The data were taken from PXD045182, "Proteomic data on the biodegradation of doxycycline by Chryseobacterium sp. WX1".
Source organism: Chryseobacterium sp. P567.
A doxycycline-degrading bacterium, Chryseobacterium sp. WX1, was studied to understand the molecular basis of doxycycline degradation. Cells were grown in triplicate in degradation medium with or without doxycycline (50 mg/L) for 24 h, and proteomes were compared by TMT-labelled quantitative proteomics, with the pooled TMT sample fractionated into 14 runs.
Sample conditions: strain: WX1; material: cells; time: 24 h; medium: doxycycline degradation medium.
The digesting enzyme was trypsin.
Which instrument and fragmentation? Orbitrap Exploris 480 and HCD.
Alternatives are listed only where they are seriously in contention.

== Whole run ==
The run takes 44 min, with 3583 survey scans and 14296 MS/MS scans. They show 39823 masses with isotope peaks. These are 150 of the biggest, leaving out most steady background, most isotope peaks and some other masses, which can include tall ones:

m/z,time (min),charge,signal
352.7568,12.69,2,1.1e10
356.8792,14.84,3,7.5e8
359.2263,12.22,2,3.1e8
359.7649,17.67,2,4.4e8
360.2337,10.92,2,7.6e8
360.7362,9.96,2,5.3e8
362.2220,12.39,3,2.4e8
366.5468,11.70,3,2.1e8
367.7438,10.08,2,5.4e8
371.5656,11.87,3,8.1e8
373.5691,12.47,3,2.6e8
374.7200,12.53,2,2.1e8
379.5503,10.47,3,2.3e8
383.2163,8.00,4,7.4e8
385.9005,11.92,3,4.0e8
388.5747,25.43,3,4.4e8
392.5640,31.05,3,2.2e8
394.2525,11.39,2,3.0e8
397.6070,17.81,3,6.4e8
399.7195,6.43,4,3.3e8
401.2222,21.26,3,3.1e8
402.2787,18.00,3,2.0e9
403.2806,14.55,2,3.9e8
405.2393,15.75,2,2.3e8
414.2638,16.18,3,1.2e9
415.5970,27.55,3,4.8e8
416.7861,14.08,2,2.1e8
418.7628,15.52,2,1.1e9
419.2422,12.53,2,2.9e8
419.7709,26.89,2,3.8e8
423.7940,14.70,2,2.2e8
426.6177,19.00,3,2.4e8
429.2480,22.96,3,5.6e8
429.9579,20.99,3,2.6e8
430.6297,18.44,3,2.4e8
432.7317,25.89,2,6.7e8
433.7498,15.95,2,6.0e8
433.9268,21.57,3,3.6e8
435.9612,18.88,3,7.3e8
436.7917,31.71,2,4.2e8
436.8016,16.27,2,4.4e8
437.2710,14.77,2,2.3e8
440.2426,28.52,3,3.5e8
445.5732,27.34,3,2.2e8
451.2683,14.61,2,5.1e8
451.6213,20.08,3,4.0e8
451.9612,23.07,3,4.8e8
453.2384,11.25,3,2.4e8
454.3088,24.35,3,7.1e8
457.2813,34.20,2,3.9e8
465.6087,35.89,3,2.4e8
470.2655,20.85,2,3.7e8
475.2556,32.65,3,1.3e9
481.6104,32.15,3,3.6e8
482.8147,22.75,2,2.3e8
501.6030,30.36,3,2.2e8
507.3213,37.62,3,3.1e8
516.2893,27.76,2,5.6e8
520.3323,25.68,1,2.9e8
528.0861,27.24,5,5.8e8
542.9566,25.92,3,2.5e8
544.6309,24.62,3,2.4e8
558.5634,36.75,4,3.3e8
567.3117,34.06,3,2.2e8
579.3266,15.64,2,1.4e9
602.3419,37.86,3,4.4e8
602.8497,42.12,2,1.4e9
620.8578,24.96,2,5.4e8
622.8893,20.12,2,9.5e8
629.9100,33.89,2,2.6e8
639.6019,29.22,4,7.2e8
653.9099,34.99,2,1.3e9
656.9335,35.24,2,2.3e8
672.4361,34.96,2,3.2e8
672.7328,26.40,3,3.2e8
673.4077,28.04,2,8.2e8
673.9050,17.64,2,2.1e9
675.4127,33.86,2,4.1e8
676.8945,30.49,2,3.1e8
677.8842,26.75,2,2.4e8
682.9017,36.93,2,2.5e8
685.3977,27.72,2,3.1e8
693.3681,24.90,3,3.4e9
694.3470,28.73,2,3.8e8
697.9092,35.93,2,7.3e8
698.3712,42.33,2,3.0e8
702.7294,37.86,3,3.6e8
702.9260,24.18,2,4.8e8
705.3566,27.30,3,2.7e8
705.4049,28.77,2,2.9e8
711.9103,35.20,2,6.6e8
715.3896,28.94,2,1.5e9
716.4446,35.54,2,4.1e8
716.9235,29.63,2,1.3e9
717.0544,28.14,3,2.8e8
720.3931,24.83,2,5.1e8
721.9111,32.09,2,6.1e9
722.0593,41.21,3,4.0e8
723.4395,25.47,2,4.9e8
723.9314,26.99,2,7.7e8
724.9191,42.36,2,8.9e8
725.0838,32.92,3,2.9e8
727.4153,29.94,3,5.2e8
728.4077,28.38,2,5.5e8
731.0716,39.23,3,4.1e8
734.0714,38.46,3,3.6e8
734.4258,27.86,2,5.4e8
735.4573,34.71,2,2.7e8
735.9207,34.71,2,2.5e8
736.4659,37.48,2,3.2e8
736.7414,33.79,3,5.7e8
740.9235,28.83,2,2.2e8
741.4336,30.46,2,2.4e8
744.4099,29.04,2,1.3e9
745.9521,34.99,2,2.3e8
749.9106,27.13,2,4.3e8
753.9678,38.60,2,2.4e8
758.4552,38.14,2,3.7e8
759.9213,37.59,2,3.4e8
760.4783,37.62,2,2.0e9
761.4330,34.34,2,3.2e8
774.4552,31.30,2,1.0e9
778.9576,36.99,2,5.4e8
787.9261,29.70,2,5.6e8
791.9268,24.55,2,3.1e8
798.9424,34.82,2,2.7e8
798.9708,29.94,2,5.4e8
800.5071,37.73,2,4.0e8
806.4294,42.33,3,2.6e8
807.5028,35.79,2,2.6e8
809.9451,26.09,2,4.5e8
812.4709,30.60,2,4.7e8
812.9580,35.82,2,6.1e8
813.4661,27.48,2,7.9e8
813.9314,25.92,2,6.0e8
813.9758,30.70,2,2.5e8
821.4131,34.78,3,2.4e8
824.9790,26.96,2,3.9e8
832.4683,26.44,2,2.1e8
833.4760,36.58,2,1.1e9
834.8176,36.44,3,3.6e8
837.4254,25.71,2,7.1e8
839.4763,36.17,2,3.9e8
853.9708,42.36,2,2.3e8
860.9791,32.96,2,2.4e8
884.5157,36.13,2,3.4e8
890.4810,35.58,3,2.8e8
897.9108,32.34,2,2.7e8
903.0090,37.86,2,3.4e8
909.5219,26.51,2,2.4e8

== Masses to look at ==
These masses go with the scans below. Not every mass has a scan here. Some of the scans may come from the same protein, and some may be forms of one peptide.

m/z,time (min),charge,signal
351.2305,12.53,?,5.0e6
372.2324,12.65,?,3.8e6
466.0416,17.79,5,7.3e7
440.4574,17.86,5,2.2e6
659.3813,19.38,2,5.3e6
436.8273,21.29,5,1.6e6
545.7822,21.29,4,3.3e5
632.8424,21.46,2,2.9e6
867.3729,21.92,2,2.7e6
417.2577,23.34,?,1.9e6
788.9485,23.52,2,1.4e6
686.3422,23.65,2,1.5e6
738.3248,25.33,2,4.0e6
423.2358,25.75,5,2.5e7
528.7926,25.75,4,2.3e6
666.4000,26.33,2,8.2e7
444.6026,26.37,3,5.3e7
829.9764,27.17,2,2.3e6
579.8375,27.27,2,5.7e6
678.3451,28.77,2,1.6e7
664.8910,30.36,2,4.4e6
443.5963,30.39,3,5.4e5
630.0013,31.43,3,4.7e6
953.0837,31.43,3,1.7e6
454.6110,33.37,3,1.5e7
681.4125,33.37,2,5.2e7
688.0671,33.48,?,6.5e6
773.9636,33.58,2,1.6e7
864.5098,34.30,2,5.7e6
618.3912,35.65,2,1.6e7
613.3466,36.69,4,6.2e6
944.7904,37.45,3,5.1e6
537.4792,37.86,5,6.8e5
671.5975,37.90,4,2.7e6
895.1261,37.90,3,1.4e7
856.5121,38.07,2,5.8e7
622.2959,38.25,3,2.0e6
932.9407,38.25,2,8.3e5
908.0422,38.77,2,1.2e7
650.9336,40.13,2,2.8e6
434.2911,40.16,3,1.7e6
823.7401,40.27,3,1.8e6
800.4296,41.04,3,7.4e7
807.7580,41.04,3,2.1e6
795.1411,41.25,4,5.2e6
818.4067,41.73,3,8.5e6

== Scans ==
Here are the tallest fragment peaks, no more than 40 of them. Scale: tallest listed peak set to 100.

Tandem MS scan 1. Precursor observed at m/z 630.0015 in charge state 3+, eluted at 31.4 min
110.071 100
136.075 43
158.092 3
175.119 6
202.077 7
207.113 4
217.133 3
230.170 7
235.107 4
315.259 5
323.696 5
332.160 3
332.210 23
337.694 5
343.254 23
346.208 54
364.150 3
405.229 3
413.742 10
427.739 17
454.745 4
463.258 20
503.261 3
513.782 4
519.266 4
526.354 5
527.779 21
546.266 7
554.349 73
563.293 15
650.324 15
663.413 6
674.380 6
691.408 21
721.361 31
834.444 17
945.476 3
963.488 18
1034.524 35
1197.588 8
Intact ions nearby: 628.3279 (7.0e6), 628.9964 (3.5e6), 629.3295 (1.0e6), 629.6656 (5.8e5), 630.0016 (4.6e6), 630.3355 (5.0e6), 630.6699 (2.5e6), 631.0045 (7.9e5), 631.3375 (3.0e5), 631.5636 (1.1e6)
Call: [TMT6plex]-IPNHYAEIASPFSGR, secure, 99%
Peak labels:
* 110.071 = H immonium
* 136.075 = Y immonium
* 158.092 = y1-NH3
* 175.119 = y1
* 207.113 = int YA-CO
* 230.170 = tag ion
* 235.107 = int YA
* 315.259 = a1
* 332.160 = int SPF
* 337.694 = b4-NH3++
* 343.254 = b1
* 346.208 = b4++
* 364.150 = int YAE
* 427.739 = b5++
* 454.745 = b6-NH3++
* 463.258 = b6++
* 519.266 = b7-NH3++
* 526.354 = a3
* 527.779 = b7++
* 546.266 = y5-NH3
* 554.349 = b3
* 563.293 = y5
* 650.324 = y6
* 663.413 = a4
* 674.380 = b4-NH3
* 691.408 = b4
* 721.361 = y7
* 834.444 = y8
* 945.476 = y9-H2O
* 963.488 = y9
* 1034.524 = y10
* 1197.588 = y11

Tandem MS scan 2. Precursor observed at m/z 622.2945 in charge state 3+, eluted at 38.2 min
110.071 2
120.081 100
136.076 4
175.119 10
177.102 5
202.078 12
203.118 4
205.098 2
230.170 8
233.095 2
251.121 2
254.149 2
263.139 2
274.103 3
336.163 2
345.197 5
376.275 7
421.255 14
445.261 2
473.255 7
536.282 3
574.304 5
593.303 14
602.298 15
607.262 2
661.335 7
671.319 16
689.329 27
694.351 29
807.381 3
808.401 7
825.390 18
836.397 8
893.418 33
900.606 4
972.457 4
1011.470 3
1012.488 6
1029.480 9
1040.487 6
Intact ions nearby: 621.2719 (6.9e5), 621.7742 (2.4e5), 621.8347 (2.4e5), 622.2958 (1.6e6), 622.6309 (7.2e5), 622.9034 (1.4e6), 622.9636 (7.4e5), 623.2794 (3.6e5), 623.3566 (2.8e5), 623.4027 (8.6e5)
Call: [TMT6plex]-GGEESFGFMTGDFVR, secure, 99%
Peak labels:
* 120.081 = F immonium
* 175.119 = y1
* 177.102 = int FG-CO
* 205.098 = int FG
* 230.170 = tag ion
* 233.095 = int MT
* 274.103 = int TGD
* 421.255 = y3
* 445.261 = a3
* 473.255 = b3
* 536.282 = y4
* 574.304 = a4
* 593.303 = y5
* 602.298 = b4
* 661.335 = a5
* 671.319 = b5-H2O
* 689.329 = b5
* 694.351 = y6
* 807.381 = y7-H2O
* 808.401 = a6
* 825.390 = y7
* 836.397 = b6
* 893.418 = b7
* 972.457 = y8
* 1011.470 = y9-H2O
* 1012.488 = a8
* 1029.480 = y9
* 1040.487 = b8

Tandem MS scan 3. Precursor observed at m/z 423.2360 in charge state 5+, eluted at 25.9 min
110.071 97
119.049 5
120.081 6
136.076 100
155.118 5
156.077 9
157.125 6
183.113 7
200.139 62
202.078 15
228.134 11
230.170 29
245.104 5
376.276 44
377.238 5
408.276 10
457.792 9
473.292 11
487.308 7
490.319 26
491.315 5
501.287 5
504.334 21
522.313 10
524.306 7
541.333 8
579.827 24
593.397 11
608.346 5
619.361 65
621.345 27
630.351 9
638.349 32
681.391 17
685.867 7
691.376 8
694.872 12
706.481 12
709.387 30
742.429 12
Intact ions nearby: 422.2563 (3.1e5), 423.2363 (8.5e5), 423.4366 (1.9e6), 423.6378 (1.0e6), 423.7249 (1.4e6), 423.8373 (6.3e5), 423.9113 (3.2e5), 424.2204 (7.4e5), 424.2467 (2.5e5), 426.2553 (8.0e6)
Call: [TMT6plex]-ILHLHAEDTEYANK[TMT6plex], secure, 99%
Peak labels:
* 110.071 = H immonium
* 136.076 = Y immonium
* 230.170 = tag ion
* 376.276 = y1
* 457.792 = b6++
* 473.292 = y2-NH3
* 490.319 = y2
* 522.313 = b7++
* 579.827 = b8++
* 593.397 = b3
* 621.345 = b9-H2O++
* 630.351 = b9++
* 685.867 = b10-H2O++
* 694.872 = b10++
* 706.481 = b4

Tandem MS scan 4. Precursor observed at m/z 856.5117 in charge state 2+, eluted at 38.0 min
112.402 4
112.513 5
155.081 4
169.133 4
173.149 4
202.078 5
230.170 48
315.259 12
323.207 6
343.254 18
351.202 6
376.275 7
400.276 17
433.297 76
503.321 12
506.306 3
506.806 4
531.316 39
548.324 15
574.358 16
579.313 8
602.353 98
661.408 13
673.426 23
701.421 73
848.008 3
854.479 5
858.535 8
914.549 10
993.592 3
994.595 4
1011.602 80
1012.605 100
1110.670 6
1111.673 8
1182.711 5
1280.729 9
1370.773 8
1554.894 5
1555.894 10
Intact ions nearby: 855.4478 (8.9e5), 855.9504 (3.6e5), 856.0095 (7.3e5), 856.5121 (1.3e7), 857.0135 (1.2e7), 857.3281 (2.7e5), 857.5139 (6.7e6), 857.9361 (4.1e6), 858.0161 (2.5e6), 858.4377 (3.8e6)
Call: [TMT6plex]-LGMAVPGPVLDGK[TMT6plex], secure, 99%
Peak labels:
* 155.081 = int PG
* 230.170 = tag ion
* 315.259 = a1
* 343.254 = b1
* 351.202 = int VPGP
* 376.275 = y1
* 400.276 = b2
* 433.297 = y2
* 503.321 = a3
* 506.306 = y8++
* 506.806 = y8++ M+1
* 531.316 = b3
* 548.324 = y3
* 574.358 = a4
* 579.313 = int PGPVLD
* 602.353 = b4
* 661.408 = y4
* 673.426 = a5
* 701.421 = b5
* 914.549 = y7
* 993.592 = y8-H2O
* 994.595 = y8-H2O M+1
* 1011.602 = y8
* 1012.605 = y8 M+1
* 1110.670 = y9

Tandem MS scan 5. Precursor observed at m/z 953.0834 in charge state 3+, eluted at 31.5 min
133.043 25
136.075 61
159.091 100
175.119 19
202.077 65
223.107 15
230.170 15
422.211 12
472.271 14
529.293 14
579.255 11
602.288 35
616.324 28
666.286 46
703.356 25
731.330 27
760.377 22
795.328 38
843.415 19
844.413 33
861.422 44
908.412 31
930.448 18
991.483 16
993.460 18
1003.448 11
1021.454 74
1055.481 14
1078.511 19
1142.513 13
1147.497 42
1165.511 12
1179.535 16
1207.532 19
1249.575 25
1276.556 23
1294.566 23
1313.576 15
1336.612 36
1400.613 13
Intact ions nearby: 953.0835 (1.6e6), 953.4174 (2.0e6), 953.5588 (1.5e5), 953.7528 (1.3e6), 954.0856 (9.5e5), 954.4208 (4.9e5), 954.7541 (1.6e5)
Call: [TMT6plex]-NQGSSGTC[Carbamidomethyl]WSYSGNSFLESEM[Oxidation]QR, secure, 99%
Peak labels:
* 133.043 = C(cam) immonium
* 136.075 = Y immonium
* 159.091 = W immonium
* 175.119 = y1
* 230.170 = tag ion
* 472.271 = b2
* 529.293 = b3
* 579.255 = y4
* 602.288 = y5-CH4SO
* 616.324 = b4
* 666.286 = y5
* 703.356 = b5
* 731.330 = y6-CH4SO
* 760.377 = b6
* 795.328 = y6
* 843.415 = b7-H2O
* 844.413 = y7-CH4SO
* 861.422 = b7
* 908.412 = y7
* 991.483 = y8-CH4SO
* 993.460 = a8
* 1003.448 = b8-H2O
* 1021.454 = b8
* 1055.481 = y8
* 1078.511 = y9-CH4SO
* 1142.513 = y9
* 1179.535 = a9
* 1207.532 = b9
* 1249.575 = y11-CH4SO
* 1276.556 = b10-H2O
* 1294.566 = b10
* 1313.576 = y11
* 1336.612 = y12-CH4SO
* 1400.613 = y12

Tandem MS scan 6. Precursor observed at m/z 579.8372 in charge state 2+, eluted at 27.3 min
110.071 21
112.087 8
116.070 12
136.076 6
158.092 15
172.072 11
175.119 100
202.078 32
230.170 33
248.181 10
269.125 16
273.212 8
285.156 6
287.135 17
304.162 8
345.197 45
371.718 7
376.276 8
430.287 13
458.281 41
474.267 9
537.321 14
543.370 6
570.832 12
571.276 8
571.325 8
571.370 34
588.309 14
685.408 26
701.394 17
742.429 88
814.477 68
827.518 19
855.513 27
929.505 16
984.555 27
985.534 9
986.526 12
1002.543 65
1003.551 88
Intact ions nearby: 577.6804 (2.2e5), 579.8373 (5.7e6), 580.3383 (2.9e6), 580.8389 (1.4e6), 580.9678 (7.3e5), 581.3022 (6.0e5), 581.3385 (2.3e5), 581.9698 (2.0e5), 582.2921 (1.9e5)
Call: [TMT6plex]-DLINGIER, secure, 98%
Peak labels:
* 112.087 = R-NH3 immonium
* 158.092 = y1-NH3
* 172.072 = int NG
* 175.119 = y1
* 230.170 = tag ion
* 285.156 = int ING
* 287.135 = y2-NH3
* 304.162 = y2
* 345.197 = b1
* 430.287 = a2
* 458.281 = b2
* 474.267 = y4
* 543.370 = a3
* 570.832 = precursor-H2O++
* 571.325 = precursor-NH3++
* 571.370 = b3
* 588.309 = y5
* 685.408 = b4
* 701.394 = y6
* 742.429 = b5
* 814.477 = y7
* 827.518 = a6
* 855.513 = b6
* 984.555 = b7

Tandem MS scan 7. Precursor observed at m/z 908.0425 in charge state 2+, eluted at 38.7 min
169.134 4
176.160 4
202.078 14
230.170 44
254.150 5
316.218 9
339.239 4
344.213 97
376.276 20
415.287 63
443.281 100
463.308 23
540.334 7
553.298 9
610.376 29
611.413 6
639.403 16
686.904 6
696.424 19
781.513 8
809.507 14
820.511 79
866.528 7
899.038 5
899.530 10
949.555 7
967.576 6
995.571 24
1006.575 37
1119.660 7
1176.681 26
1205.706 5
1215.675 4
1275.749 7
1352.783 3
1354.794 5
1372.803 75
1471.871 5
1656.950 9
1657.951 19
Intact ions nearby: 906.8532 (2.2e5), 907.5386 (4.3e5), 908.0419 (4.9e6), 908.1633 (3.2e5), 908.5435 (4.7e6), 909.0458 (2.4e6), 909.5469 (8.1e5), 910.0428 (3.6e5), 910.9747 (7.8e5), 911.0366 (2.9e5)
Call: [TMT6plex]-NVPVGIGEPIFSK[TMT6plex], secure, 99%
Peak labels:
* 230.170 = tag ion
* 254.150 = int PVG
* 316.218 = a1
* 344.213 = b1
* 376.276 = y1
* 415.287 = a2
* 443.281 = b2
* 463.308 = y2
* 540.334 = b3
* 553.298 = int PVGIGE
* 610.376 = y3
* 639.403 = b4
* 686.904 = y11++
* 696.424 = b5
* 781.513 = a6
* 809.507 = b6
* 820.511 = y5
* 866.528 = b7
* 899.038 = precursor-H2O++
* 899.530 = precursor-NH3++
* 949.555 = y6
* 967.576 = a8
* 995.571 = b8
* 1006.575 = y7
* 1119.660 = y8
* 1176.681 = y9
* 1205.706 = b10
* 1275.749 = y10
* 1352.783 = b11
* 1354.794 = y11-H2O
* 1372.803 = y11
* 1471.871 = y12

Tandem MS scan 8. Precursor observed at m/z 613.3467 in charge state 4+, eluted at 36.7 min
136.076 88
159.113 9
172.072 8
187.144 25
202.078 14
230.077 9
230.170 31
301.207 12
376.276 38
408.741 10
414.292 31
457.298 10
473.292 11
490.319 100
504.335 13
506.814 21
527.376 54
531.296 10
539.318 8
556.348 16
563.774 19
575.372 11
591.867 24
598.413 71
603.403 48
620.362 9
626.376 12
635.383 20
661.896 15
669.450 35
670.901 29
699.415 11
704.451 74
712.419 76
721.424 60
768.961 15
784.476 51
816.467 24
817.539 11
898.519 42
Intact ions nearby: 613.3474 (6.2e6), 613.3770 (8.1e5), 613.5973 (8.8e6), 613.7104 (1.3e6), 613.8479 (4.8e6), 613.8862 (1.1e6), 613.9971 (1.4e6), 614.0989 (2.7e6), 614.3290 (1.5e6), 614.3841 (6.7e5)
Call: [TMT6plex]-AILAADNYSVNGNTLTLNK[TMT6plex], uncertain, 50%; or [TMT6plex]-ALLAADNYSVNGNTLTLNK[TMT6plex], uncertain, 50%
These differ only by I and L, which have the same mass.
Peak labels for the leading candidate:
* 136.076 = Y immonium
* 172.072 = int NG
* 230.077 = int DN
* 230.170 = tag ion
* 301.207 = b1
* 376.276 = y1
* 414.292 = b2
* 473.292 = y2-NH3
* 490.319 = y2
* 527.376 = b3
* 598.413 = b4
* 603.403 = y3
* 669.450 = b5
* 704.451 = y4
* 784.476 = b6
* 817.539 = y5
* 898.519 = b7

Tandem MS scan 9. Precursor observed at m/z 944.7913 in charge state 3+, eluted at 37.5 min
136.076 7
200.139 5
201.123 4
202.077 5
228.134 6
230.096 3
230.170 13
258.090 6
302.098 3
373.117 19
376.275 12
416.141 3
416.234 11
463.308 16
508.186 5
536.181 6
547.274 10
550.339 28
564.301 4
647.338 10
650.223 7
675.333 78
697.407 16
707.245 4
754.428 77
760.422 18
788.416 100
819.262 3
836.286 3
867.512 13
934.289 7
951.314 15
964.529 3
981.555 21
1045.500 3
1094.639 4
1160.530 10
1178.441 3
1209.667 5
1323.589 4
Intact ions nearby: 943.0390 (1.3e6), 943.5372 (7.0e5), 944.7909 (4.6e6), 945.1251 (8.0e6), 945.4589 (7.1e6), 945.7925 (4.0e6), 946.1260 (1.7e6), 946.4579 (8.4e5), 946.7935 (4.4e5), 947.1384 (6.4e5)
Call: [TMT6plex]-ADMQIPC[Carbamidomethyl]DYNGEDINIGFSSK[TMT6plex], secure, 99%
Peak labels:
* 136.076 = Y immonium
* 200.139 = int IN-CO
* 228.134 = int IN
* 230.096 = int PC[Carbamidomethyl]-CO
* 230.170 = tag ion
* 258.090 = int PC[Carbamidomethyl]
* 302.098 = int GED
* 373.117 = int PC[Carbamidomethyl]D
* 376.275 = y1
* 416.141 = int NGED
* 416.234 = b2
* 463.308 = y2
* 536.181 = int PC[Carbamidomethyl]DY
* 547.274 = b3
* 550.339 = y3
* 647.338 = a4
* 650.223 = int PC[Carbamidomethyl]DYN
* 675.333 = b4
* 697.407 = y4
* 707.245 = int PC[Carbamidomethyl]DYNG
* 754.428 = y5
* 760.422 = a5
* 788.416 = b5
* 867.512 = y6
* 964.529 = y7-NH3
* 981.555 = y7
* 1045.500 = b7
* 1094.639 = y8
* 1160.530 = b8
* 1209.667 = y9
* 1323.589 = b9

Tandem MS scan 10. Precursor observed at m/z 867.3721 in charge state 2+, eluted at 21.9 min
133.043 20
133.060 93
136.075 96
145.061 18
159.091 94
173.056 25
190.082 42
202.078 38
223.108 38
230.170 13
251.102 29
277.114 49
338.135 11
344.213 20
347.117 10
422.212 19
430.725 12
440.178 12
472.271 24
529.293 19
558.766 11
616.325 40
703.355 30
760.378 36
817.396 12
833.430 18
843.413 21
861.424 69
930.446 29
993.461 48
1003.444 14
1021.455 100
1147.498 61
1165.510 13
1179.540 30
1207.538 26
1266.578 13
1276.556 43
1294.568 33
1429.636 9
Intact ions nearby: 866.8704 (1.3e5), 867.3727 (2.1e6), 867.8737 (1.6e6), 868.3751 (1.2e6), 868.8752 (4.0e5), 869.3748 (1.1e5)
Relative to scan 5, the neutral mass is about 1123.50 Da lighter. Recurring here: that scan's b3, b4, b5, b6, b7, b8, b9 and b10. Shifted by that mass: scan 5's y11 to 190.082 (y2 here), y12 to 277.114 (y3 here).
Call: [TMT6plex]-NQGSSGTC[Carbamidomethyl]WSYSGN, secure, 99%
Peak labels:
* 133.043 = C(cam) immonium
* 133.060 = y1
* 136.075 = Y immonium
* 145.061 = int GS
* 159.091 = W immonium
* 173.056 = y2-NH3
* 190.082 = y2
* 223.108 = int SY-CO
* 230.170 = tag ion
* 251.102 = int SY
* 277.114 = y3
* 338.135 = int SYS
* 344.213 = b1
* 347.117 = int C[Carbamidomethyl]W
* 440.178 = y4
* 472.271 = b2
* 529.293 = b3
* 616.325 = b4
* 703.355 = b5
* 760.378 = b6
* 833.430 = a7
* 843.413 = b7-H2O
* 861.424 = b7
* 993.461 = a8
* 1003.444 = b8-H2O
* 1021.455 = b8
* 1179.540 = a9
* 1207.538 = b9
* 1266.578 = a10
* 1276.556 = b10-H2O
* 1294.568 = b10

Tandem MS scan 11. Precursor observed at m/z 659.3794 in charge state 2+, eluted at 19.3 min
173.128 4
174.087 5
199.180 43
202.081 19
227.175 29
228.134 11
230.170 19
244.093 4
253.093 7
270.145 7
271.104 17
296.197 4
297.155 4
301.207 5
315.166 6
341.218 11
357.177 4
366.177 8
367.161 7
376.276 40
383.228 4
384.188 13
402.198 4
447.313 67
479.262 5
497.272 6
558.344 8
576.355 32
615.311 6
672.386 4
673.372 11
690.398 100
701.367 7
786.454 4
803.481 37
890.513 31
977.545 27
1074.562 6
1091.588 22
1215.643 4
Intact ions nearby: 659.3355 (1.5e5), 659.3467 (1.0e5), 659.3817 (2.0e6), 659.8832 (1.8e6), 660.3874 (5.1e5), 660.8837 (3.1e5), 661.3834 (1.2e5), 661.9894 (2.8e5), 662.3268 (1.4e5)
Call: ILNSSINEAK[TMT6plex], secure, 99%
Peak labels:
* 174.087 = int NS-CO
* 199.180 = a2
* 202.081 = int NS
* 227.175 = b2
* 228.134 = int LN
* 230.170 = tag ion
* 244.093 = int NE
* 297.155 = int LNS-H2O
* 315.166 = int LNS
* 341.218 = b3
* 357.177 = int INE
* 376.276 = y1
* 402.198 = int LNSS
* 447.313 = y2
* 497.272 = b5-H2O
* 558.344 = y3-H2O
* 576.355 = y3
* 672.386 = y4-H2O
* 673.372 = y4-NH3
* 690.398 = y4
* 786.454 = y5-NH3
* 803.481 = y5
* 890.513 = y6
* 977.545 = y7
* 1074.562 = y8-NH3
* 1091.588 = y8

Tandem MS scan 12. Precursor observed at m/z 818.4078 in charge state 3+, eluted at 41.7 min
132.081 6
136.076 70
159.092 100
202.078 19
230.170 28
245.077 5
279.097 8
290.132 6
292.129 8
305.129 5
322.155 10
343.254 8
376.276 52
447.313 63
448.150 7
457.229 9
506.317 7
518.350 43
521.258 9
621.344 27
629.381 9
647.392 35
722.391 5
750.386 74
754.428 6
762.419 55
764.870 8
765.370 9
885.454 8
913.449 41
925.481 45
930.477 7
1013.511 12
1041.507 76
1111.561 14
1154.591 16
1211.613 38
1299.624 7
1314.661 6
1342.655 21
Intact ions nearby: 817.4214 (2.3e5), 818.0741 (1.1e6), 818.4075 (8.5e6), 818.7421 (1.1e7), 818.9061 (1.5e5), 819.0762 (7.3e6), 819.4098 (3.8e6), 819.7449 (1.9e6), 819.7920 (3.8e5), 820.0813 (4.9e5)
Call: [TMT6plex]-LYDEYQIGMWYDEAAK[TMT6plex], secure, 99%
Peak labels:
* 136.076 = Y immonium
* 159.092 = W immonium
* 230.170 = tag ion
* 245.077 = int DE
* 279.097 = int YD
* 292.129 = int YQ
* 343.254 = b1
* 376.276 = y1
* 447.313 = y2
* 506.317 = b2
* 518.350 = y3
* 621.344 = b3
* 629.381 = y4-H2O
* 647.392 = y4
* 722.391 = a4
* 750.386 = b4
* 762.419 = y5
* 885.454 = a5
* 913.449 = b5
* 925.481 = y6
* 1013.511 = a6
* 1041.507 = b6
* 1111.561 = y7
* 1154.591 = b7
* 1211.613 = b8
* 1299.624 = y9
* 1314.661 = a9
* 1342.655 = b9

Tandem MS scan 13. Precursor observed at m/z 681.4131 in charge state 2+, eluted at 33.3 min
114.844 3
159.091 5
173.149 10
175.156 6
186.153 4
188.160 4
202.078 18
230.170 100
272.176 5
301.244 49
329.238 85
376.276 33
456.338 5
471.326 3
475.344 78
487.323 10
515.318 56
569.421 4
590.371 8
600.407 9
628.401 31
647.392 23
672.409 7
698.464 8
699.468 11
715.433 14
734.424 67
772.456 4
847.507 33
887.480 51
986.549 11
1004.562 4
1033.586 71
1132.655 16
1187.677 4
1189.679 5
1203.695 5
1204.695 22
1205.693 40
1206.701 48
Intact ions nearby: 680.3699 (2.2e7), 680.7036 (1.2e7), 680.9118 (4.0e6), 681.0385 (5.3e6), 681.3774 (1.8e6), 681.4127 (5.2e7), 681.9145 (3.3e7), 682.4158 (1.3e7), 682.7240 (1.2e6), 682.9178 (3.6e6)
Call: [TMT6plex]-VWISGDVK[TMT6plex], secure, 99%
Peak labels:
* 159.091 = W immonium
* 230.170 = tag ion
* 301.244 = a1
* 329.238 = b1
* 376.276 = y1
* 475.344 = y2
* 487.323 = a2
* 515.318 = b2
* 590.371 = y3
* 600.407 = a3
* 628.401 = b3
* 647.392 = y4
* 672.409 = precursor-H2O++
* 715.433 = b4
* 734.424 = y5
* 772.456 = b5
* 847.507 = y6
* 887.480 = b6
* 986.549 = b7
* 1033.586 = y7

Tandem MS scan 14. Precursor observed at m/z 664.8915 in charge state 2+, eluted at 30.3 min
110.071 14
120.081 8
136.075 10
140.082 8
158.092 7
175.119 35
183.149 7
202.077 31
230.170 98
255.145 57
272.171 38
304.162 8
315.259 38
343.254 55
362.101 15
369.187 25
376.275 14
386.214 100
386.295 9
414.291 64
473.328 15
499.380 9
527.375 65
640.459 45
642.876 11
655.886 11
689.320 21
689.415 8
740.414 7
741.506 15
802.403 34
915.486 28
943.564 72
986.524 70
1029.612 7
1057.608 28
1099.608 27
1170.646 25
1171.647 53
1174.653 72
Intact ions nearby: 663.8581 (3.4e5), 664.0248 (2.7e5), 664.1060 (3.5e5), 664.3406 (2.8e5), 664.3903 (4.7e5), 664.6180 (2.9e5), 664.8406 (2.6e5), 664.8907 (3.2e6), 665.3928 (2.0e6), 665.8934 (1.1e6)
Call: [TMT6plex]-LAIITSDNPR, secure, 99%
Peak labels:
* 158.092 = y1-NH3
* 175.119 = y1
* 230.170 = tag ion
* 255.145 = y2-NH3
* 272.171 = y2
* 315.259 = a1
* 343.254 = b1
* 369.187 = y3-NH3
* 386.214 = y3
* 386.295 = a2
* 414.291 = b2
* 499.380 = a3
* 527.375 = b3
* 640.459 = b4
* 655.886 = precursor-H2O++
* 689.320 = y6
* 741.506 = b5
* 802.403 = y7
* 915.486 = y8
* 943.564 = b7
* 986.524 = y9
* 1029.612 = a8
* 1057.608 = b8

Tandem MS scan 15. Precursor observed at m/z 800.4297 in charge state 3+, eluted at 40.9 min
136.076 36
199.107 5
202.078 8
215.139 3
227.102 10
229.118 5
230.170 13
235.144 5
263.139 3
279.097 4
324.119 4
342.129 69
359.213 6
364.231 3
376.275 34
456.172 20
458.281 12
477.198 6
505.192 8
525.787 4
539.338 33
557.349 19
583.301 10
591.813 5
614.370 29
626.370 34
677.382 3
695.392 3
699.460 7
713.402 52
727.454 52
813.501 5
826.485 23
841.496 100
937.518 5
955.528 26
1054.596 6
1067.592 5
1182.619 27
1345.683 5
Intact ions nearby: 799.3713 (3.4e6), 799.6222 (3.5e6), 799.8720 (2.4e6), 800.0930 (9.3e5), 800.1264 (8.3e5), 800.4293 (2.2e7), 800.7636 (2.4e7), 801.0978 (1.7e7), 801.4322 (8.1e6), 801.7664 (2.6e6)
Call: [TMT6plex]-EVVGINPEDYVELSSYK[TMT6plex], favoured, 65%; or [TMT6plex]-EVVGINPEDYVEISSYK[TMT6plex], outside chance, 35%
These differ only by I and L, which have the same mass.
Peak labels for the leading candidate:
* 136.076 = Y immonium
* 199.107 = int PE-CO
* 227.102 = int PE
* 229.118 = int VE
* 230.170 = tag ion
* 235.144 = int YV-CO
* 263.139 = int YV
* 279.097 = int DY
* 324.119 = int PED-H2O
* 342.129 = int PED
* 359.213 = b1
* 376.275 = y1
* 456.172 = int NPED
* 458.281 = b2
* 505.192 = int PEDY
* 539.338 = y2
* 557.349 = b3
* 614.370 = b4
* 626.370 = y3
* 695.392 = y4-H2O
* 699.460 = a5
* 713.402 = y4
* 727.454 = b5
* 813.501 = a6
* 826.485 = y5
* 841.496 = b6
* 937.518 = y6-H2O
* 955.528 = y6
* 1054.596 = y7
* 1067.592 = b8
* 1182.619 = b9
* 1345.683 = b10

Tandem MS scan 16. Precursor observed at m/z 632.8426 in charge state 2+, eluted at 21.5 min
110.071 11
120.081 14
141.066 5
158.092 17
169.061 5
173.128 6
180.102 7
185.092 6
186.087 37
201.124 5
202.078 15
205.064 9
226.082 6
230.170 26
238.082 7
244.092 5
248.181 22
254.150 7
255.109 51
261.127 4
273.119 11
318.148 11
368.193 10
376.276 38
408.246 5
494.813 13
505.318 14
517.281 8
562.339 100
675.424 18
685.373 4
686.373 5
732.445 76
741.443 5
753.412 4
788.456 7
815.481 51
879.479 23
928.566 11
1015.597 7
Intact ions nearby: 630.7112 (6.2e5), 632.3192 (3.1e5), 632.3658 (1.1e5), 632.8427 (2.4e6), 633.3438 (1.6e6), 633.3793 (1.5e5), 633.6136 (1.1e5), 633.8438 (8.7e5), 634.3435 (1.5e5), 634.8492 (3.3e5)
Call: NASIM[Oxidation]GLGEK[TMT6plex], secure, 99%
Peak labels:
* 158.092 = a2
* 169.061 = b2-NH3
* 173.128 = int SI-CO
* 186.087 = b2
* 201.124 = int SI
* 205.064 = int M[Oxidation]G
* 230.170 = tag ion
* 255.109 = b3-H2O
* 261.127 = int IM[Oxidation]
* 273.119 = b3
* 318.148 = int IM[Oxidation]G
* 368.193 = b4-H2O
* 376.276 = y1
* 505.318 = y2
* 562.339 = y3
* 675.424 = y4
* 732.445 = y5
* 815.481 = y6-CH4SO
* 879.479 = y6
* 928.566 = y7-CH4SO
* 1015.597 = y8-CH4SO

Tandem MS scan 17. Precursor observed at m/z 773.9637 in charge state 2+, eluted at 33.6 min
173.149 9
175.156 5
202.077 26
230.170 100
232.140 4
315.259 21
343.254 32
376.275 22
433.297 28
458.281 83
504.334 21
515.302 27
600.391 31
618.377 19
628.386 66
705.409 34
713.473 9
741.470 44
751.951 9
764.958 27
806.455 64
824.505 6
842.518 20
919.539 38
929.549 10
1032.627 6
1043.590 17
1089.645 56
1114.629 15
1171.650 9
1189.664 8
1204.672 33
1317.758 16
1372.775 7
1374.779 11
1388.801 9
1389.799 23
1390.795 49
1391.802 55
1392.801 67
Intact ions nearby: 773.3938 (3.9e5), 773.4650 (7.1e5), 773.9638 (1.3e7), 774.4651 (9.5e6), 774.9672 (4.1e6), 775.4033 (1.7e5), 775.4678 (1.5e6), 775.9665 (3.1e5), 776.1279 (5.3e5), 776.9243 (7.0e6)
Call: [TMT6plex]-LN[Deamidated]GLITSNAGK[TMT6plex], secure, 99%
Peak labels:
* 230.170 = tag ion
* 315.259 = a1
* 343.254 = b1
* 376.275 = y1
* 433.297 = y2
* 458.281 = b2
* 504.334 = y3
* 515.302 = b3
* 600.391 = a4
* 618.377 = y4
* 628.386 = b4
* 705.409 = y5
* 713.473 = a5
* 741.470 = b5
* 764.958 = precursor-H2O++
* 806.455 = y6
* 824.505 = b6-H2O
* 842.518 = b6
* 919.539 = y7
* 929.549 = b7
* 1032.627 = y8
* 1043.590 = b8
* 1089.645 = y9
* 1114.629 = b9
* 1171.650 = b10
* 1204.672 = y10

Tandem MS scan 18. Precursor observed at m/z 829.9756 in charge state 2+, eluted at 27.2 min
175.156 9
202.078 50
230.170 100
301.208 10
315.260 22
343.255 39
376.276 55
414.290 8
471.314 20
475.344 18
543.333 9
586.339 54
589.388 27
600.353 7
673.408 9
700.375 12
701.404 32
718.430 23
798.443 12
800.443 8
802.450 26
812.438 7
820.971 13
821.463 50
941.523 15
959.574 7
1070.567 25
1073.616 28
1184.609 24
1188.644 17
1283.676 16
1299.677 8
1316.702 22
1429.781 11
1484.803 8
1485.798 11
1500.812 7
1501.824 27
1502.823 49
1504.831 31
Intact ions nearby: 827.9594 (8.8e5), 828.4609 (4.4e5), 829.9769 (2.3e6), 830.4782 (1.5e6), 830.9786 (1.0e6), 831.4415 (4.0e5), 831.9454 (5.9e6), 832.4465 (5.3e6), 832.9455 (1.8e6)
Call: [TMT6plex]-IQDNQLENVK[TMT6plex], secure, 99%
Peak labels:
* 230.170 = tag ion
* 315.260 = a1
* 343.255 = b1
* 376.276 = y1
* 471.314 = b2
* 475.344 = y2
* 586.339 = b3
* 589.388 = y3
* 701.404 = y4-NH3
* 718.430 = y4
* 820.971 = precursor-H2O++
* 821.463 = precursor-NH3++
* 941.523 = b6
* 959.574 = y6
* 1070.567 = b7
* 1073.616 = y7
* 1184.609 = b8
* 1188.644 = y8
* 1283.676 = b9
* 1299.677 = y9-NH3
* 1316.702 = y9

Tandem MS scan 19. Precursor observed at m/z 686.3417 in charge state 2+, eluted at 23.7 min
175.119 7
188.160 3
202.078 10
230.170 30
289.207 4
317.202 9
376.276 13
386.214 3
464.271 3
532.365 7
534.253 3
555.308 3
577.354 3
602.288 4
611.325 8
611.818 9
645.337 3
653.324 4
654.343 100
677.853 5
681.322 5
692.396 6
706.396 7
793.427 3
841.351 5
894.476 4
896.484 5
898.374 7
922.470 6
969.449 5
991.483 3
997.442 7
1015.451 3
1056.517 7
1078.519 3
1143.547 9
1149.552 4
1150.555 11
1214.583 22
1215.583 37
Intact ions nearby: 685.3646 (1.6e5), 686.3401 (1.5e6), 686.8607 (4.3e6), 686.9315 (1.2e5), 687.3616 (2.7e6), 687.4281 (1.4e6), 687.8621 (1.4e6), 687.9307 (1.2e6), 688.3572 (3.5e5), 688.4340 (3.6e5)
Call: [TMT6plex]-SFLESEM[Oxidation]QR, probable, 90%
Peak labels:
* 175.119 = y1
* 230.170 = tag ion
* 289.207 = a1
* 317.202 = b1
* 386.214 = y3-CH4SO
* 464.271 = b2
* 577.354 = b3
* 602.288 = y5-CH4SO
* 654.343 = precursor-CH4SO++
* 706.396 = b4
* 793.427 = b5
* 894.476 = a6
* 922.470 = b6
* 991.483 = y8-CH4SO

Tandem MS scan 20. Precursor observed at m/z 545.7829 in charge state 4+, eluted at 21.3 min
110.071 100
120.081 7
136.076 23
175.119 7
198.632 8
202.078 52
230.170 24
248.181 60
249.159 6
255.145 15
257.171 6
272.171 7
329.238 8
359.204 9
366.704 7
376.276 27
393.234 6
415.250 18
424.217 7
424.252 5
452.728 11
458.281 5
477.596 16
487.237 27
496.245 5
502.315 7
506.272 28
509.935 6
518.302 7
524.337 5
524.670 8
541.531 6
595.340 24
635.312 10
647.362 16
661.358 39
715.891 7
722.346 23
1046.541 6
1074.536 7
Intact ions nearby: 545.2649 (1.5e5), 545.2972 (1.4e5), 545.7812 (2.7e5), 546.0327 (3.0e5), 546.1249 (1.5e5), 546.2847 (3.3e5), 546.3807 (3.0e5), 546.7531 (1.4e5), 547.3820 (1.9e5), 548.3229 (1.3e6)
Call: [TMT6plex]-YLRPFATEGGHSEFSPR, secure, 99%
Peak labels:
* 110.071 = H immonium
* 120.081 = F immonium
* 136.076 = Y immonium
* 175.119 = y1
* 230.170 = tag ion
* 255.145 = y2-NH3
* 272.171 = y2
* 359.204 = y3
* 393.234 = b1
* 506.272 = y4
* 541.531 = precursor-NH3++++
* 635.312 = y5
* 661.358 = b10++
* 722.346 = y6

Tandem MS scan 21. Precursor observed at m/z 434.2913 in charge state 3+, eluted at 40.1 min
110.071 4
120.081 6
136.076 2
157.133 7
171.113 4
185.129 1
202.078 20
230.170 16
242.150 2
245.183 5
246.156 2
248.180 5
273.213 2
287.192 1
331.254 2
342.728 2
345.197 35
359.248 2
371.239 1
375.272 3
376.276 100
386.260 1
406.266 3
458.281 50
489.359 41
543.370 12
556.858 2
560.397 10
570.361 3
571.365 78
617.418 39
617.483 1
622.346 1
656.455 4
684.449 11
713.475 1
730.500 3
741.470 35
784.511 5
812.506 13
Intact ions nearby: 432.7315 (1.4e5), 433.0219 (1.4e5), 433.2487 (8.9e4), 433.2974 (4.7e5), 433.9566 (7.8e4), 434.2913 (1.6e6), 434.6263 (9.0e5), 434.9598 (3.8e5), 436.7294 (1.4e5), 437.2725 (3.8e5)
Call: [TMT6plex]-N[Deamidated]LLLGAIK[TMT6plex], secure, 99%
Peak labels:
* 157.133 = int AI-CO
* 171.113 = int LG
* 185.129 = int AI
* 230.170 = tag ion
* 242.150 = int LGA
* 245.183 = y2++
* 345.197 = b1
* 359.248 = y1-NH3
* 376.276 = y1
* 458.281 = b2
* 489.359 = y2
* 543.370 = a3
* 560.397 = y3
* 571.365 = b3
* 617.418 = y4
* 656.455 = a4
* 684.449 = b4
* 713.475 = y5-NH3
* 730.500 = y5
* 741.470 = b5
* 784.511 = a6
* 812.506 = b6

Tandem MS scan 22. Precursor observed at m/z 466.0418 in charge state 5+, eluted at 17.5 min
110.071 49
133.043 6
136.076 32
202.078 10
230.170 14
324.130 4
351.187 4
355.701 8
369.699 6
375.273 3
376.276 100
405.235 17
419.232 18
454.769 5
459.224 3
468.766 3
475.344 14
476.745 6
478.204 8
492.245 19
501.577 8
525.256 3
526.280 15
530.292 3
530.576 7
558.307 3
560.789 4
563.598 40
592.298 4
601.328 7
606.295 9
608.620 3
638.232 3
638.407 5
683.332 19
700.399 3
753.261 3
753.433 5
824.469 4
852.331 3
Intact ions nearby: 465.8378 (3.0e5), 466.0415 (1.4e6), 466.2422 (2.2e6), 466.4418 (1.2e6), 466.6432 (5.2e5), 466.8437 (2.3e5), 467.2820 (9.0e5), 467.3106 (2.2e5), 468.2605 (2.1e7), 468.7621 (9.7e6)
Call: [TMT6plex]-HYAHVDC[Carbamidomethyl]PRHADYVK[TMT6plex], favoured, 75%; or other, outside chance, 25%
Peak labels:
* 110.071 = H immonium
* 133.043 = C(cam) immonium
* 136.076 = Y immonium
* 230.170 = tag ion
* 324.130 = int HAD
* 369.699 = b4++
* 376.276 = y1
* 419.232 = b5++
* 475.344 = y2
* 476.745 = b6++
* 501.577 = b10+++
* 525.256 = b11+++
* 530.292 = b2
* 563.598 = b12+++
* 601.328 = b3
* 638.407 = y3
* 683.332 = b9++
* 753.433 = y4
* 824.469 = y5

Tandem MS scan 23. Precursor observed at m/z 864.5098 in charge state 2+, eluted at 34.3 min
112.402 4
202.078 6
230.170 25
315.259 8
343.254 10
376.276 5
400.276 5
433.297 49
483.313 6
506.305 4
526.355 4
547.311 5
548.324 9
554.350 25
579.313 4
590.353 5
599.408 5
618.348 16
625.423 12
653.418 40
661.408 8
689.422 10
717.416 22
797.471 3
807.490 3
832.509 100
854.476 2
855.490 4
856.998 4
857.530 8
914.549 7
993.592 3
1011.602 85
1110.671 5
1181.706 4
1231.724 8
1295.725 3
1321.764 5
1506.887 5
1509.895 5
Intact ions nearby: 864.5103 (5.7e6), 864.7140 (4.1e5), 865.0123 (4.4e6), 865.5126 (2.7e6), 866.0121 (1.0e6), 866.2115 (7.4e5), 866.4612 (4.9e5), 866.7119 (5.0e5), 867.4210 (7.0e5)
Relative to scan 4, the neutral mass is about 16.00 Da heavier. Recurring here: scan 4's y1, y2, y3, y4, y7, y8, y8++ and y9. Moved by the same mass: scan 4's b3 to 547.311, b4 to 618.348, b5 to 717.416.
Call: [TMT6plex]-LGM[Oxidation]AVPGPVLDGK[TMT6plex], secure, 99%
Peak labels:
* 230.170 = tag ion
* 315.259 = a1
* 343.254 = b1
* 376.276 = y1
* 400.276 = b2
* 433.297 = y2
* 483.313 = b3-CH4SO
* 506.305 = y8++
* 547.311 = b3
* 548.324 = y3
* 554.350 = b4-CH4SO
* 579.313 = int PGPVLD
* 590.353 = a4
* 618.348 = b4
* 653.418 = b5-CH4SO
* 661.408 = y4
* 689.422 = a5
* 717.416 = b5
* 807.490 = b7-CH4SO
* 832.509 = precursor-CH4SO++
* 857.530 = y6
* 914.549 = y7
* 993.592 = y8-H2O
* 1011.602 = y8
* 1110.671 = y9
* 1181.706 = y10
* 1231.724 = b11-CH4SO
* 1295.725 = b11
* 1321.764 = y12-CH4SO

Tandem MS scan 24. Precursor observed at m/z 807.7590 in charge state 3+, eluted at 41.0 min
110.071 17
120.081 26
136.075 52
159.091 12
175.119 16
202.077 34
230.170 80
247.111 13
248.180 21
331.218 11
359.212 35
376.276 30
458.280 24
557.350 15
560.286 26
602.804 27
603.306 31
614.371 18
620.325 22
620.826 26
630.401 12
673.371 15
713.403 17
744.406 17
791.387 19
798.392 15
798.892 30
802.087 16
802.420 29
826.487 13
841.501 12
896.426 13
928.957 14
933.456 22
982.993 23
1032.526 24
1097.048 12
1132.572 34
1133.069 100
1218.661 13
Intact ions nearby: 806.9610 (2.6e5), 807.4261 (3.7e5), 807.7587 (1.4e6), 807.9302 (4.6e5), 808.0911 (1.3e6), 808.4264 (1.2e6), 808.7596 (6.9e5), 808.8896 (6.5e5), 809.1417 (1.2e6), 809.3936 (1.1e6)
Call: [TMT6plex]-EVVGINPEDYVELSSYK[TMT6plex] + a sodium ion in place of a proton (+21.982 Da) (site open), uncertain, 45%; or [TMT6plex]-EVVGINPEDYVEISSYK[TMT6plex] with a sodium ion in place of a proton (+21.982 Da) (unlocalised), uncertain, 45%
These differ only by I and L, which have the same mass.
Peak labels for the leading candidate:
* 136.075 = Y immonium
* 230.170 = tag ion
* 331.218 = a1
* 359.212 = b1
* 376.276 = y1
* 458.280 = b2
* 557.350 = b3
* 614.371 = b4
* 713.403 = y4
* 802.087 = precursor-NH3+++
* 802.420 = precursor-NH3+++ M+1
* 826.487 = y5
* 841.501 = b6

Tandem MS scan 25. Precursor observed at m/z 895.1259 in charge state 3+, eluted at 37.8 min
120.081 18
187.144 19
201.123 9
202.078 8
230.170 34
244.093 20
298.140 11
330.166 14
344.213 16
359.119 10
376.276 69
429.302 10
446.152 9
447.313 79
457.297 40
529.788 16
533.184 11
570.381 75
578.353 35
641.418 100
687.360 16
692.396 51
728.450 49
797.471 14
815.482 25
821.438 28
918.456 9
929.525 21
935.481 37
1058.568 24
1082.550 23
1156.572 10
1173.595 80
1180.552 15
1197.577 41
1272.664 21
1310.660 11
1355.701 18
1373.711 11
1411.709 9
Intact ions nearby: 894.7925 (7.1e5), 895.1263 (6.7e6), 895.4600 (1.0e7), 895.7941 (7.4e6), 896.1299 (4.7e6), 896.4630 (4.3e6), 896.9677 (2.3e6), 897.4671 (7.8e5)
Call: [TMT6plex]-NILASSNEDVTIDFNENMAK[TMT6plex], secure, 99%
Peak labels:
* 120.081 = F immonium
* 201.123 = int VT
* 230.170 = tag ion
* 244.093 = int NE
* 330.166 = int TID
* 344.213 = b1
* 359.119 = int NED
* 376.276 = y1
* 429.302 = a2
* 446.152 = int SNED
* 447.313 = y2
* 457.297 = b2
* 570.381 = b3
* 578.353 = y3
* 641.418 = b4
* 692.396 = y4
* 728.450 = b5
* 797.471 = b6-H2O
* 815.482 = b6
* 821.438 = y5
* 918.456 = y6-NH3
* 929.525 = b7
* 935.481 = y6
* 1058.568 = b8
* 1082.550 = y7
* 1156.572 = b9-NH3
* 1173.595 = b9
* 1180.552 = y8-NH3
* 1197.577 = y8
* 1272.664 = b10
* 1310.660 = y9
* 1355.701 = b11-H2O
* 1373.711 = b11
* 1411.709 = y10

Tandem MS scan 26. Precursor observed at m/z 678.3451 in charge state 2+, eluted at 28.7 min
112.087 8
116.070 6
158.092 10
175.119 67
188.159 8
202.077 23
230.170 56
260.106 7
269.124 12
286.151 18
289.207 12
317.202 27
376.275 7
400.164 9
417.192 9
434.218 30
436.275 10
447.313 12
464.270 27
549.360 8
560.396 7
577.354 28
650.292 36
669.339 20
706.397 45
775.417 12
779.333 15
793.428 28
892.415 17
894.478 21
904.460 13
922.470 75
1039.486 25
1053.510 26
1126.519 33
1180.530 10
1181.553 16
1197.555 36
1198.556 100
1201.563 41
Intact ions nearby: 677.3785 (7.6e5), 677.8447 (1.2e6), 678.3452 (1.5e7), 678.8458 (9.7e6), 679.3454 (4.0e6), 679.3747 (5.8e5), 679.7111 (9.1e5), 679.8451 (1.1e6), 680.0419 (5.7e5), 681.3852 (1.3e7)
Compared with scan 19, the neutral mass is about 15.99 Da lighter. The peaks in common include that scan's b1, b2, b3, b4, b5, b6 and y1.
Call: [TMT6plex]-SFLESEMQR, secure, 99%
Peak labels:
* 112.087 = R-NH3 immonium
* 158.092 = y1-NH3
* 175.119 = y1
* 230.170 = tag ion
* 260.106 = int MQ
* 286.151 = y2-NH3
* 289.207 = a1
* 317.202 = b1
* 417.192 = y3-NH3
* 434.218 = y3
* 436.275 = a2
* 464.270 = b2
* 549.360 = a3
* 577.354 = b3
* 650.292 = y5
* 669.339 = precursor-H2O++
* 706.397 = b4
* 775.417 = b5-H2O
* 779.333 = y6
* 793.428 = b5
* 892.415 = y7
* 894.478 = a6
* 904.460 = b6-H2O
* 922.470 = b6
* 1039.486 = y8
* 1053.510 = b7

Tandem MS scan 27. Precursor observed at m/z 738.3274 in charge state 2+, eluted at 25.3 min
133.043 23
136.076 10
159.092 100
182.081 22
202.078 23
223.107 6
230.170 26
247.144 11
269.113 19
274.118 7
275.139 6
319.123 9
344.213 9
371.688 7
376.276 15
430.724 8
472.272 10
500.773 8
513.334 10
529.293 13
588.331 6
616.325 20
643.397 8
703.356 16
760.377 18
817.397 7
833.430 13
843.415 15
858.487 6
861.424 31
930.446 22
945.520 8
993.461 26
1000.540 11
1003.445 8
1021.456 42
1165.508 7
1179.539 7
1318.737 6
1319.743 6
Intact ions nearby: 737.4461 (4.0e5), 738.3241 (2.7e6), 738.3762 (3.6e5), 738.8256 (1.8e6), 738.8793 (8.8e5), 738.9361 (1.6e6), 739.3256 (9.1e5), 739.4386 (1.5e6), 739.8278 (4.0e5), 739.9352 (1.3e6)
Against scan 10, the neutral mass is about 258.09 Da lighter. Recurring here: scan 10's b1, b2, b3, b4, b5, b6, b7 and b8.
Call: [TMT6plex]-NQGSSGTC[Carbamidomethyl]WSY, secure, 99%
Peak labels:
* 133.043 = C(cam) immonium
* 136.076 = Y immonium
* 159.092 = W immonium
* 182.081 = y1
* 230.170 = tag ion
* 269.113 = y2
* 274.118 = int WS
* 344.213 = b1
* 472.272 = b2
* 529.293 = b3
* 588.331 = a4
* 616.325 = b4
* 703.356 = b5
* 760.377 = b6
* 833.430 = a7
* 843.415 = b7-H2O
* 861.424 = b7
* 993.461 = a8
* 1003.445 = b8-H2O
* 1021.456 = b8

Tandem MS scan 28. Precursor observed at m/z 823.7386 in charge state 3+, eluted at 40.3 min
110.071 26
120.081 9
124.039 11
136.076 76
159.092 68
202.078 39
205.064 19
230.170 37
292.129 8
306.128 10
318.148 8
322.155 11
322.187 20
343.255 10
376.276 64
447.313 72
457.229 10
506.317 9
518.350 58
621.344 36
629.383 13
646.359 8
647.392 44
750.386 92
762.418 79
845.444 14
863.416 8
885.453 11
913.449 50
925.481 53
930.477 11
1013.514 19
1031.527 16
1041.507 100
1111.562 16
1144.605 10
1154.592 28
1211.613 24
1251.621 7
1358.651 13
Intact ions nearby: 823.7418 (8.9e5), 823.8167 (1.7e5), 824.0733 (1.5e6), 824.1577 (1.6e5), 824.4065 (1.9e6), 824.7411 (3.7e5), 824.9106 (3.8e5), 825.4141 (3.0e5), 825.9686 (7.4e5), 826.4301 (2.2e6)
Compared with scan 12, this peptide measures about 15.99 Da heavier. The peaks in common include scan 12's b8, y1, y2, y3, y4, y5, y6 and y7. Shifted by that mass: scan 12's b9 to 1358.651.
Call: [TMT6plex]-LYDEYQIGM[Oxidation]WYDEAAK[TMT6plex], secure, 99%
Peak labels:
* 136.076 = Y immonium
* 159.092 = W immonium
* 205.064 = int GM[Oxidation]
* 230.170 = tag ion
* 292.129 = int YQ
* 318.148 = int IGM[Oxidation]
* 343.255 = b1
* 376.276 = y1
* 447.313 = y2
* 506.317 = b2
* 518.350 = y3
* 621.344 = b3
* 629.383 = y4-H2O
* 647.392 = y4
* 750.386 = b4
* 762.418 = y5
* 885.453 = a5
* 913.449 = b5
* 925.481 = y6
* 1013.514 = a6
* 1041.507 = b6
* 1111.562 = y7
* 1154.592 = b7
* 1211.613 = b8
* 1251.621 = y9-CH4SO
* 1358.651 = b9

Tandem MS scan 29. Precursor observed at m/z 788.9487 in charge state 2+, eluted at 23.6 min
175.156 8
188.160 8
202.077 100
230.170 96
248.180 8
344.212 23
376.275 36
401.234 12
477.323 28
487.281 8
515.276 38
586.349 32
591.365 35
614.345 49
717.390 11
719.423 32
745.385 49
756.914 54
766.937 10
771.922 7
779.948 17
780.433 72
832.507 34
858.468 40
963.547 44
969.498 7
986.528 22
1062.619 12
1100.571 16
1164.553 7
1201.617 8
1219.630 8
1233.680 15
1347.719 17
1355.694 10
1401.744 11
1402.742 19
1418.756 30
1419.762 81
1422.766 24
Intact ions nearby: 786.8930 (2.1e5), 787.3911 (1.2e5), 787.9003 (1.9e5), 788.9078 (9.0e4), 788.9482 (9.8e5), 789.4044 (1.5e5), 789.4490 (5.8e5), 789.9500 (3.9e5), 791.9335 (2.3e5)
Call: [TMT6plex]-NGNVMLQNTK[TMT6plex], secure, 99%
Peak labels:
* 230.170 = tag ion
* 344.212 = b1
* 376.275 = y1
* 401.234 = b2
* 477.323 = y2
* 487.281 = a3
* 515.276 = b3
* 586.349 = a4
* 591.365 = y3
* 614.345 = b4
* 717.390 = a5
* 719.423 = y4
* 745.385 = b5
* 779.948 = precursor-H2O++
* 780.433 = precursor-NH3++
* 832.507 = y5
* 858.468 = b6
* 963.547 = y6
* 969.498 = b7-NH3
* 986.528 = b7
* 1062.619 = y7
* 1100.571 = b8
* 1201.617 = b9
* 1233.680 = y9

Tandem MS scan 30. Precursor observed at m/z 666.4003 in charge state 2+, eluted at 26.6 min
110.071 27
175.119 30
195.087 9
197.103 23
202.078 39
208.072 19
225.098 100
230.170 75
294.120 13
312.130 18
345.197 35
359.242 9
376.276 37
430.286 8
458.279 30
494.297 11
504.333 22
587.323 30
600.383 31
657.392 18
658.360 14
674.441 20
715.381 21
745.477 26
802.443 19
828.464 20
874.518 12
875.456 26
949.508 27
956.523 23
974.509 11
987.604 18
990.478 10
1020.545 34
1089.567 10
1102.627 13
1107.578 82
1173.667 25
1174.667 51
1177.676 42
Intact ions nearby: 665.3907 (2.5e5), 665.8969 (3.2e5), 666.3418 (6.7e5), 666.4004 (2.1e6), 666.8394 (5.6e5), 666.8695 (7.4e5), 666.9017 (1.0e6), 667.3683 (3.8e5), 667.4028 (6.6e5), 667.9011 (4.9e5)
Call: [TMT6plex]-DLEAGIQK[TMT6plex], probable, 95%
Peak labels:
* 230.170 = tag ion
* 345.197 = b1
* 376.276 = y1
* 430.286 = a2
* 458.279 = b2
* 504.333 = y2
* 587.323 = b3
* 657.392 = precursor-H2O++
* 658.360 = b4
* 674.441 = y4
* 715.381 = b5
* 745.477 = y5
* 828.464 = b6
* 874.518 = y6
* 956.523 = b7
* 987.604 = y7

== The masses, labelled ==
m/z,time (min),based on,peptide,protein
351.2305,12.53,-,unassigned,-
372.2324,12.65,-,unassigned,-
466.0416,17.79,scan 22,[TMT6plex]-HYAHVDC[Carbamidomethyl]PRHADYVK[TMT6plex] (uncertain),-
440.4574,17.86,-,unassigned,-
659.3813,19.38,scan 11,ILNSSINEAK[TMT6plex],Histidine--tRNA ligase (A0A411DQF3)
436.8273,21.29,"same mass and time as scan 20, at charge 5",[TMT6plex]-YLRPFATEGGHSEFSPR,Glucokinase (A0A411DQJ4)
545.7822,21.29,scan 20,[TMT6plex]-YLRPFATEGGHSEFSPR,Glucokinase (A0A411DQJ4)
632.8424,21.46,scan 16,NASIM[Oxidation]GLGEK[TMT6plex],Decarboxylase (A0A411DMT8)
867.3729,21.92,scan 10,[TMT6plex]-NQGSSGTC[Carbamidomethyl]WSYSGN,Aminopeptidase (A0A411DMC9)
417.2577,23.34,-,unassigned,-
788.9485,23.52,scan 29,[TMT6plex]-NGNVMLQNTK[TMT6plex],murE
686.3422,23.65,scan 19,[TMT6plex]-SFLESEM[Oxidation]QR,Aminopeptidase (A0A411DMC9)
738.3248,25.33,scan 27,[TMT6plex]-NQGSSGTC[Carbamidomethyl]WSY,Aminopeptidase (A0A411DMC9)
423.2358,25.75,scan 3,[TMT6plex]-ILHLHAEDTEYANK[TMT6plex],dnaN
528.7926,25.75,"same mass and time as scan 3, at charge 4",[TMT6plex]-ILHLHAEDTEYANK[TMT6plex],dnaN
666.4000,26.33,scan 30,[TMT6plex]-DLEAGIQK[TMT6plex],Histidine--tRNA ligase (A0A411DQF3)
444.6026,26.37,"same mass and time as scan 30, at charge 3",[TMT6plex]-DLEAGIQK[TMT6plex],Histidine--tRNA ligase (A0A411DQF3)
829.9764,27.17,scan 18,[TMT6plex]-IQDNQLENVK[TMT6plex],Glucokinase (A0A411DQJ4)
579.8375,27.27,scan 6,[TMT6plex]-DLINGIER,Decarboxylase (A0A411DMT8)
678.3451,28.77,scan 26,[TMT6plex]-SFLESEMQR,Aminopeptidase (A0A411DMC9)
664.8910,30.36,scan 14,[TMT6plex]-LAIITSDNPR,murE
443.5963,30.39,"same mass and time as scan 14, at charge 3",[TMT6plex]-LAIITSDNPR,murE
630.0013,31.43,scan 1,[TMT6plex]-IPNHYAEIASPFSGR,Efflux RND transporter periplasmic adaptor subunit (A0A411DK57)
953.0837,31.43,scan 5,[TMT6plex]-NQGSSGTC[Carbamidomethyl]WSYSGNSFLESEM[Oxidation]QR,Aminopeptidase (A0A411DMC9)
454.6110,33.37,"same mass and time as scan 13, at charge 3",[TMT6plex]-VWISGDVK[TMT6plex],Efflux RND transporter periplasmic adaptor subunit (A0A411DK57)
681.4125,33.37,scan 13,[TMT6plex]-VWISGDVK[TMT6plex],Efflux RND transporter periplasmic adaptor subunit (A0A411DK57)
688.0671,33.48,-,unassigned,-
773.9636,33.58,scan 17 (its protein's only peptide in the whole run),[TMT6plex]-LN[Deamidated]GLITSNAGK[TMT6plex],Dienelactone hydrolase family protein (A0A411DKU0) (rests on one peptide)
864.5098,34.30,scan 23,[TMT6plex]-LGM[Oxidation]AVPGPVLDGK[TMT6plex],Glucokinase (A0A411DQJ4)
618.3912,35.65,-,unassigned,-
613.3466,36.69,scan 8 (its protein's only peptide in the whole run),[TMT6plex]-AILAADNYSVNGNTLTLNK[TMT6plex] (I or L uncertain),META domain-containing protein (A0A411DPZ2) (rests on one peptide)
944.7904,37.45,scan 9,[TMT6plex]-ADMQIPC[Carbamidomethyl]DYNGEDINIGFSSK[TMT6plex],dnaN
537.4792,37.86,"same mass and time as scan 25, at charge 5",[TMT6plex]-NILASSNEDVTIDFNENMAK[TMT6plex],a variant or close relative of dnaN
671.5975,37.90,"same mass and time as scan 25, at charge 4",[TMT6plex]-NILASSNEDVTIDFNENMAK[TMT6plex],a variant or close relative of dnaN
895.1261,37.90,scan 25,[TMT6plex]-NILASSNEDVTIDFNENMAK[TMT6plex],a variant or close relative of dnaN
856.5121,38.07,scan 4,[TMT6plex]-LGMAVPGPVLDGK[TMT6plex],Glucokinase (A0A411DQJ4)
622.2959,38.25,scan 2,[TMT6plex]-GGEESFGFMTGDFVR,Phospho-sugar mutase (A0A411DN03)
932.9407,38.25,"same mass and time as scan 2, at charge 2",[TMT6plex]-GGEESFGFMTGDFVR,Phospho-sugar mutase (A0A411DN03)
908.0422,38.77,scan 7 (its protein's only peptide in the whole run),[TMT6plex]-NVPVGIGEPIFSK[TMT6plex],aroC (rests on one peptide)
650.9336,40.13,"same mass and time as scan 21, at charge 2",[TMT6plex]-N[Deamidated]LLLGAIK[TMT6plex],dnaN
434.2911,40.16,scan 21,[TMT6plex]-N[Deamidated]LLLGAIK[TMT6plex],dnaN
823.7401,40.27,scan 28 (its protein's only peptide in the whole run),[TMT6plex]-LYDEYQIGM[Oxidation]WYDEAAK[TMT6plex],N-acetylmuramoyl-L-alanine amidase (A0A0N0ZW36) (rests on one peptide)
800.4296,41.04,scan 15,[TMT6plex]-EVVGINPEDYVELSSYK[TMT6plex] (I or L uncertain),Aminopeptidase (A0A411DMC9)
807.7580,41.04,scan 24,"[TMT6plex]-EVVGINPEDYVELSSYK[TMT6plex] plus a sodium ion in place of a proton (+21.982 Da), site not determined (I or L uncertain)",Aminopeptidase (A0A411DMC9)
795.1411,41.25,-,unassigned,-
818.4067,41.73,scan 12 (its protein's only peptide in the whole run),[TMT6plex]-LYDEYQIGMWYDEAAK[TMT6plex],N-acetylmuramoyl-L-alanine amidase (A0A0N0ZW36) (rests on one peptide)

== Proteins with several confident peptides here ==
- Scans 1 and 13: 2 peptides of Efflux RND transporter periplasmic adaptor subunit (EU348_05795, A0A411DK57, Chryseobacterium indologenes). These scans cover residues 71-85 and 221-228 of its 366 residues.
- Scans 3, 9, 21 and 25: 4 peptides of Beta sliding clamp (dnaN, A0A1Z3W2L5, Chryseobacterium indologenes) or of its close relatives.
- Scans 4, 18, 20 and 23: 3 peptides of Glucokinase (EU348_16205, A0A411DQJ4, Chryseobacterium indologenes). These scans cover residues 70-79, 81-93 and 172-188 of its 349 residues.
- Scans 5, 10, 15, 19, 24, 26 and 27: 5 peptides of Aminopeptidase (EU348_10080, A0A411DMC9, Chryseobacterium indologenes). These scans cover residues 54-76 and 207-223 of its 400 residues.
- Scans 6 and 16: 2 peptides of Decarboxylase (EU348_10550, A0A411DMT8, Chryseobacterium indologenes). These scans cover residues 220-229 and 311-318 of its 508 residues.
- Scans 11 and 30: 2 peptides of Histidine--tRNA ligase (EU348_15920, A0A411DQF3, Chryseobacterium indologenes). These scans cover residues 65-74 and 394-401 of its 411 residues.
- Scans 14 and 29: 2 peptides of UDP-N-acetylmuramoyl-L-alanyl-D-glutamate--2,6-diaminopimelate ligase (murE, A0A411DSB2, Chryseobacterium indologenes). These scans cover residues 241-250 and 396-405 of its 486 residues.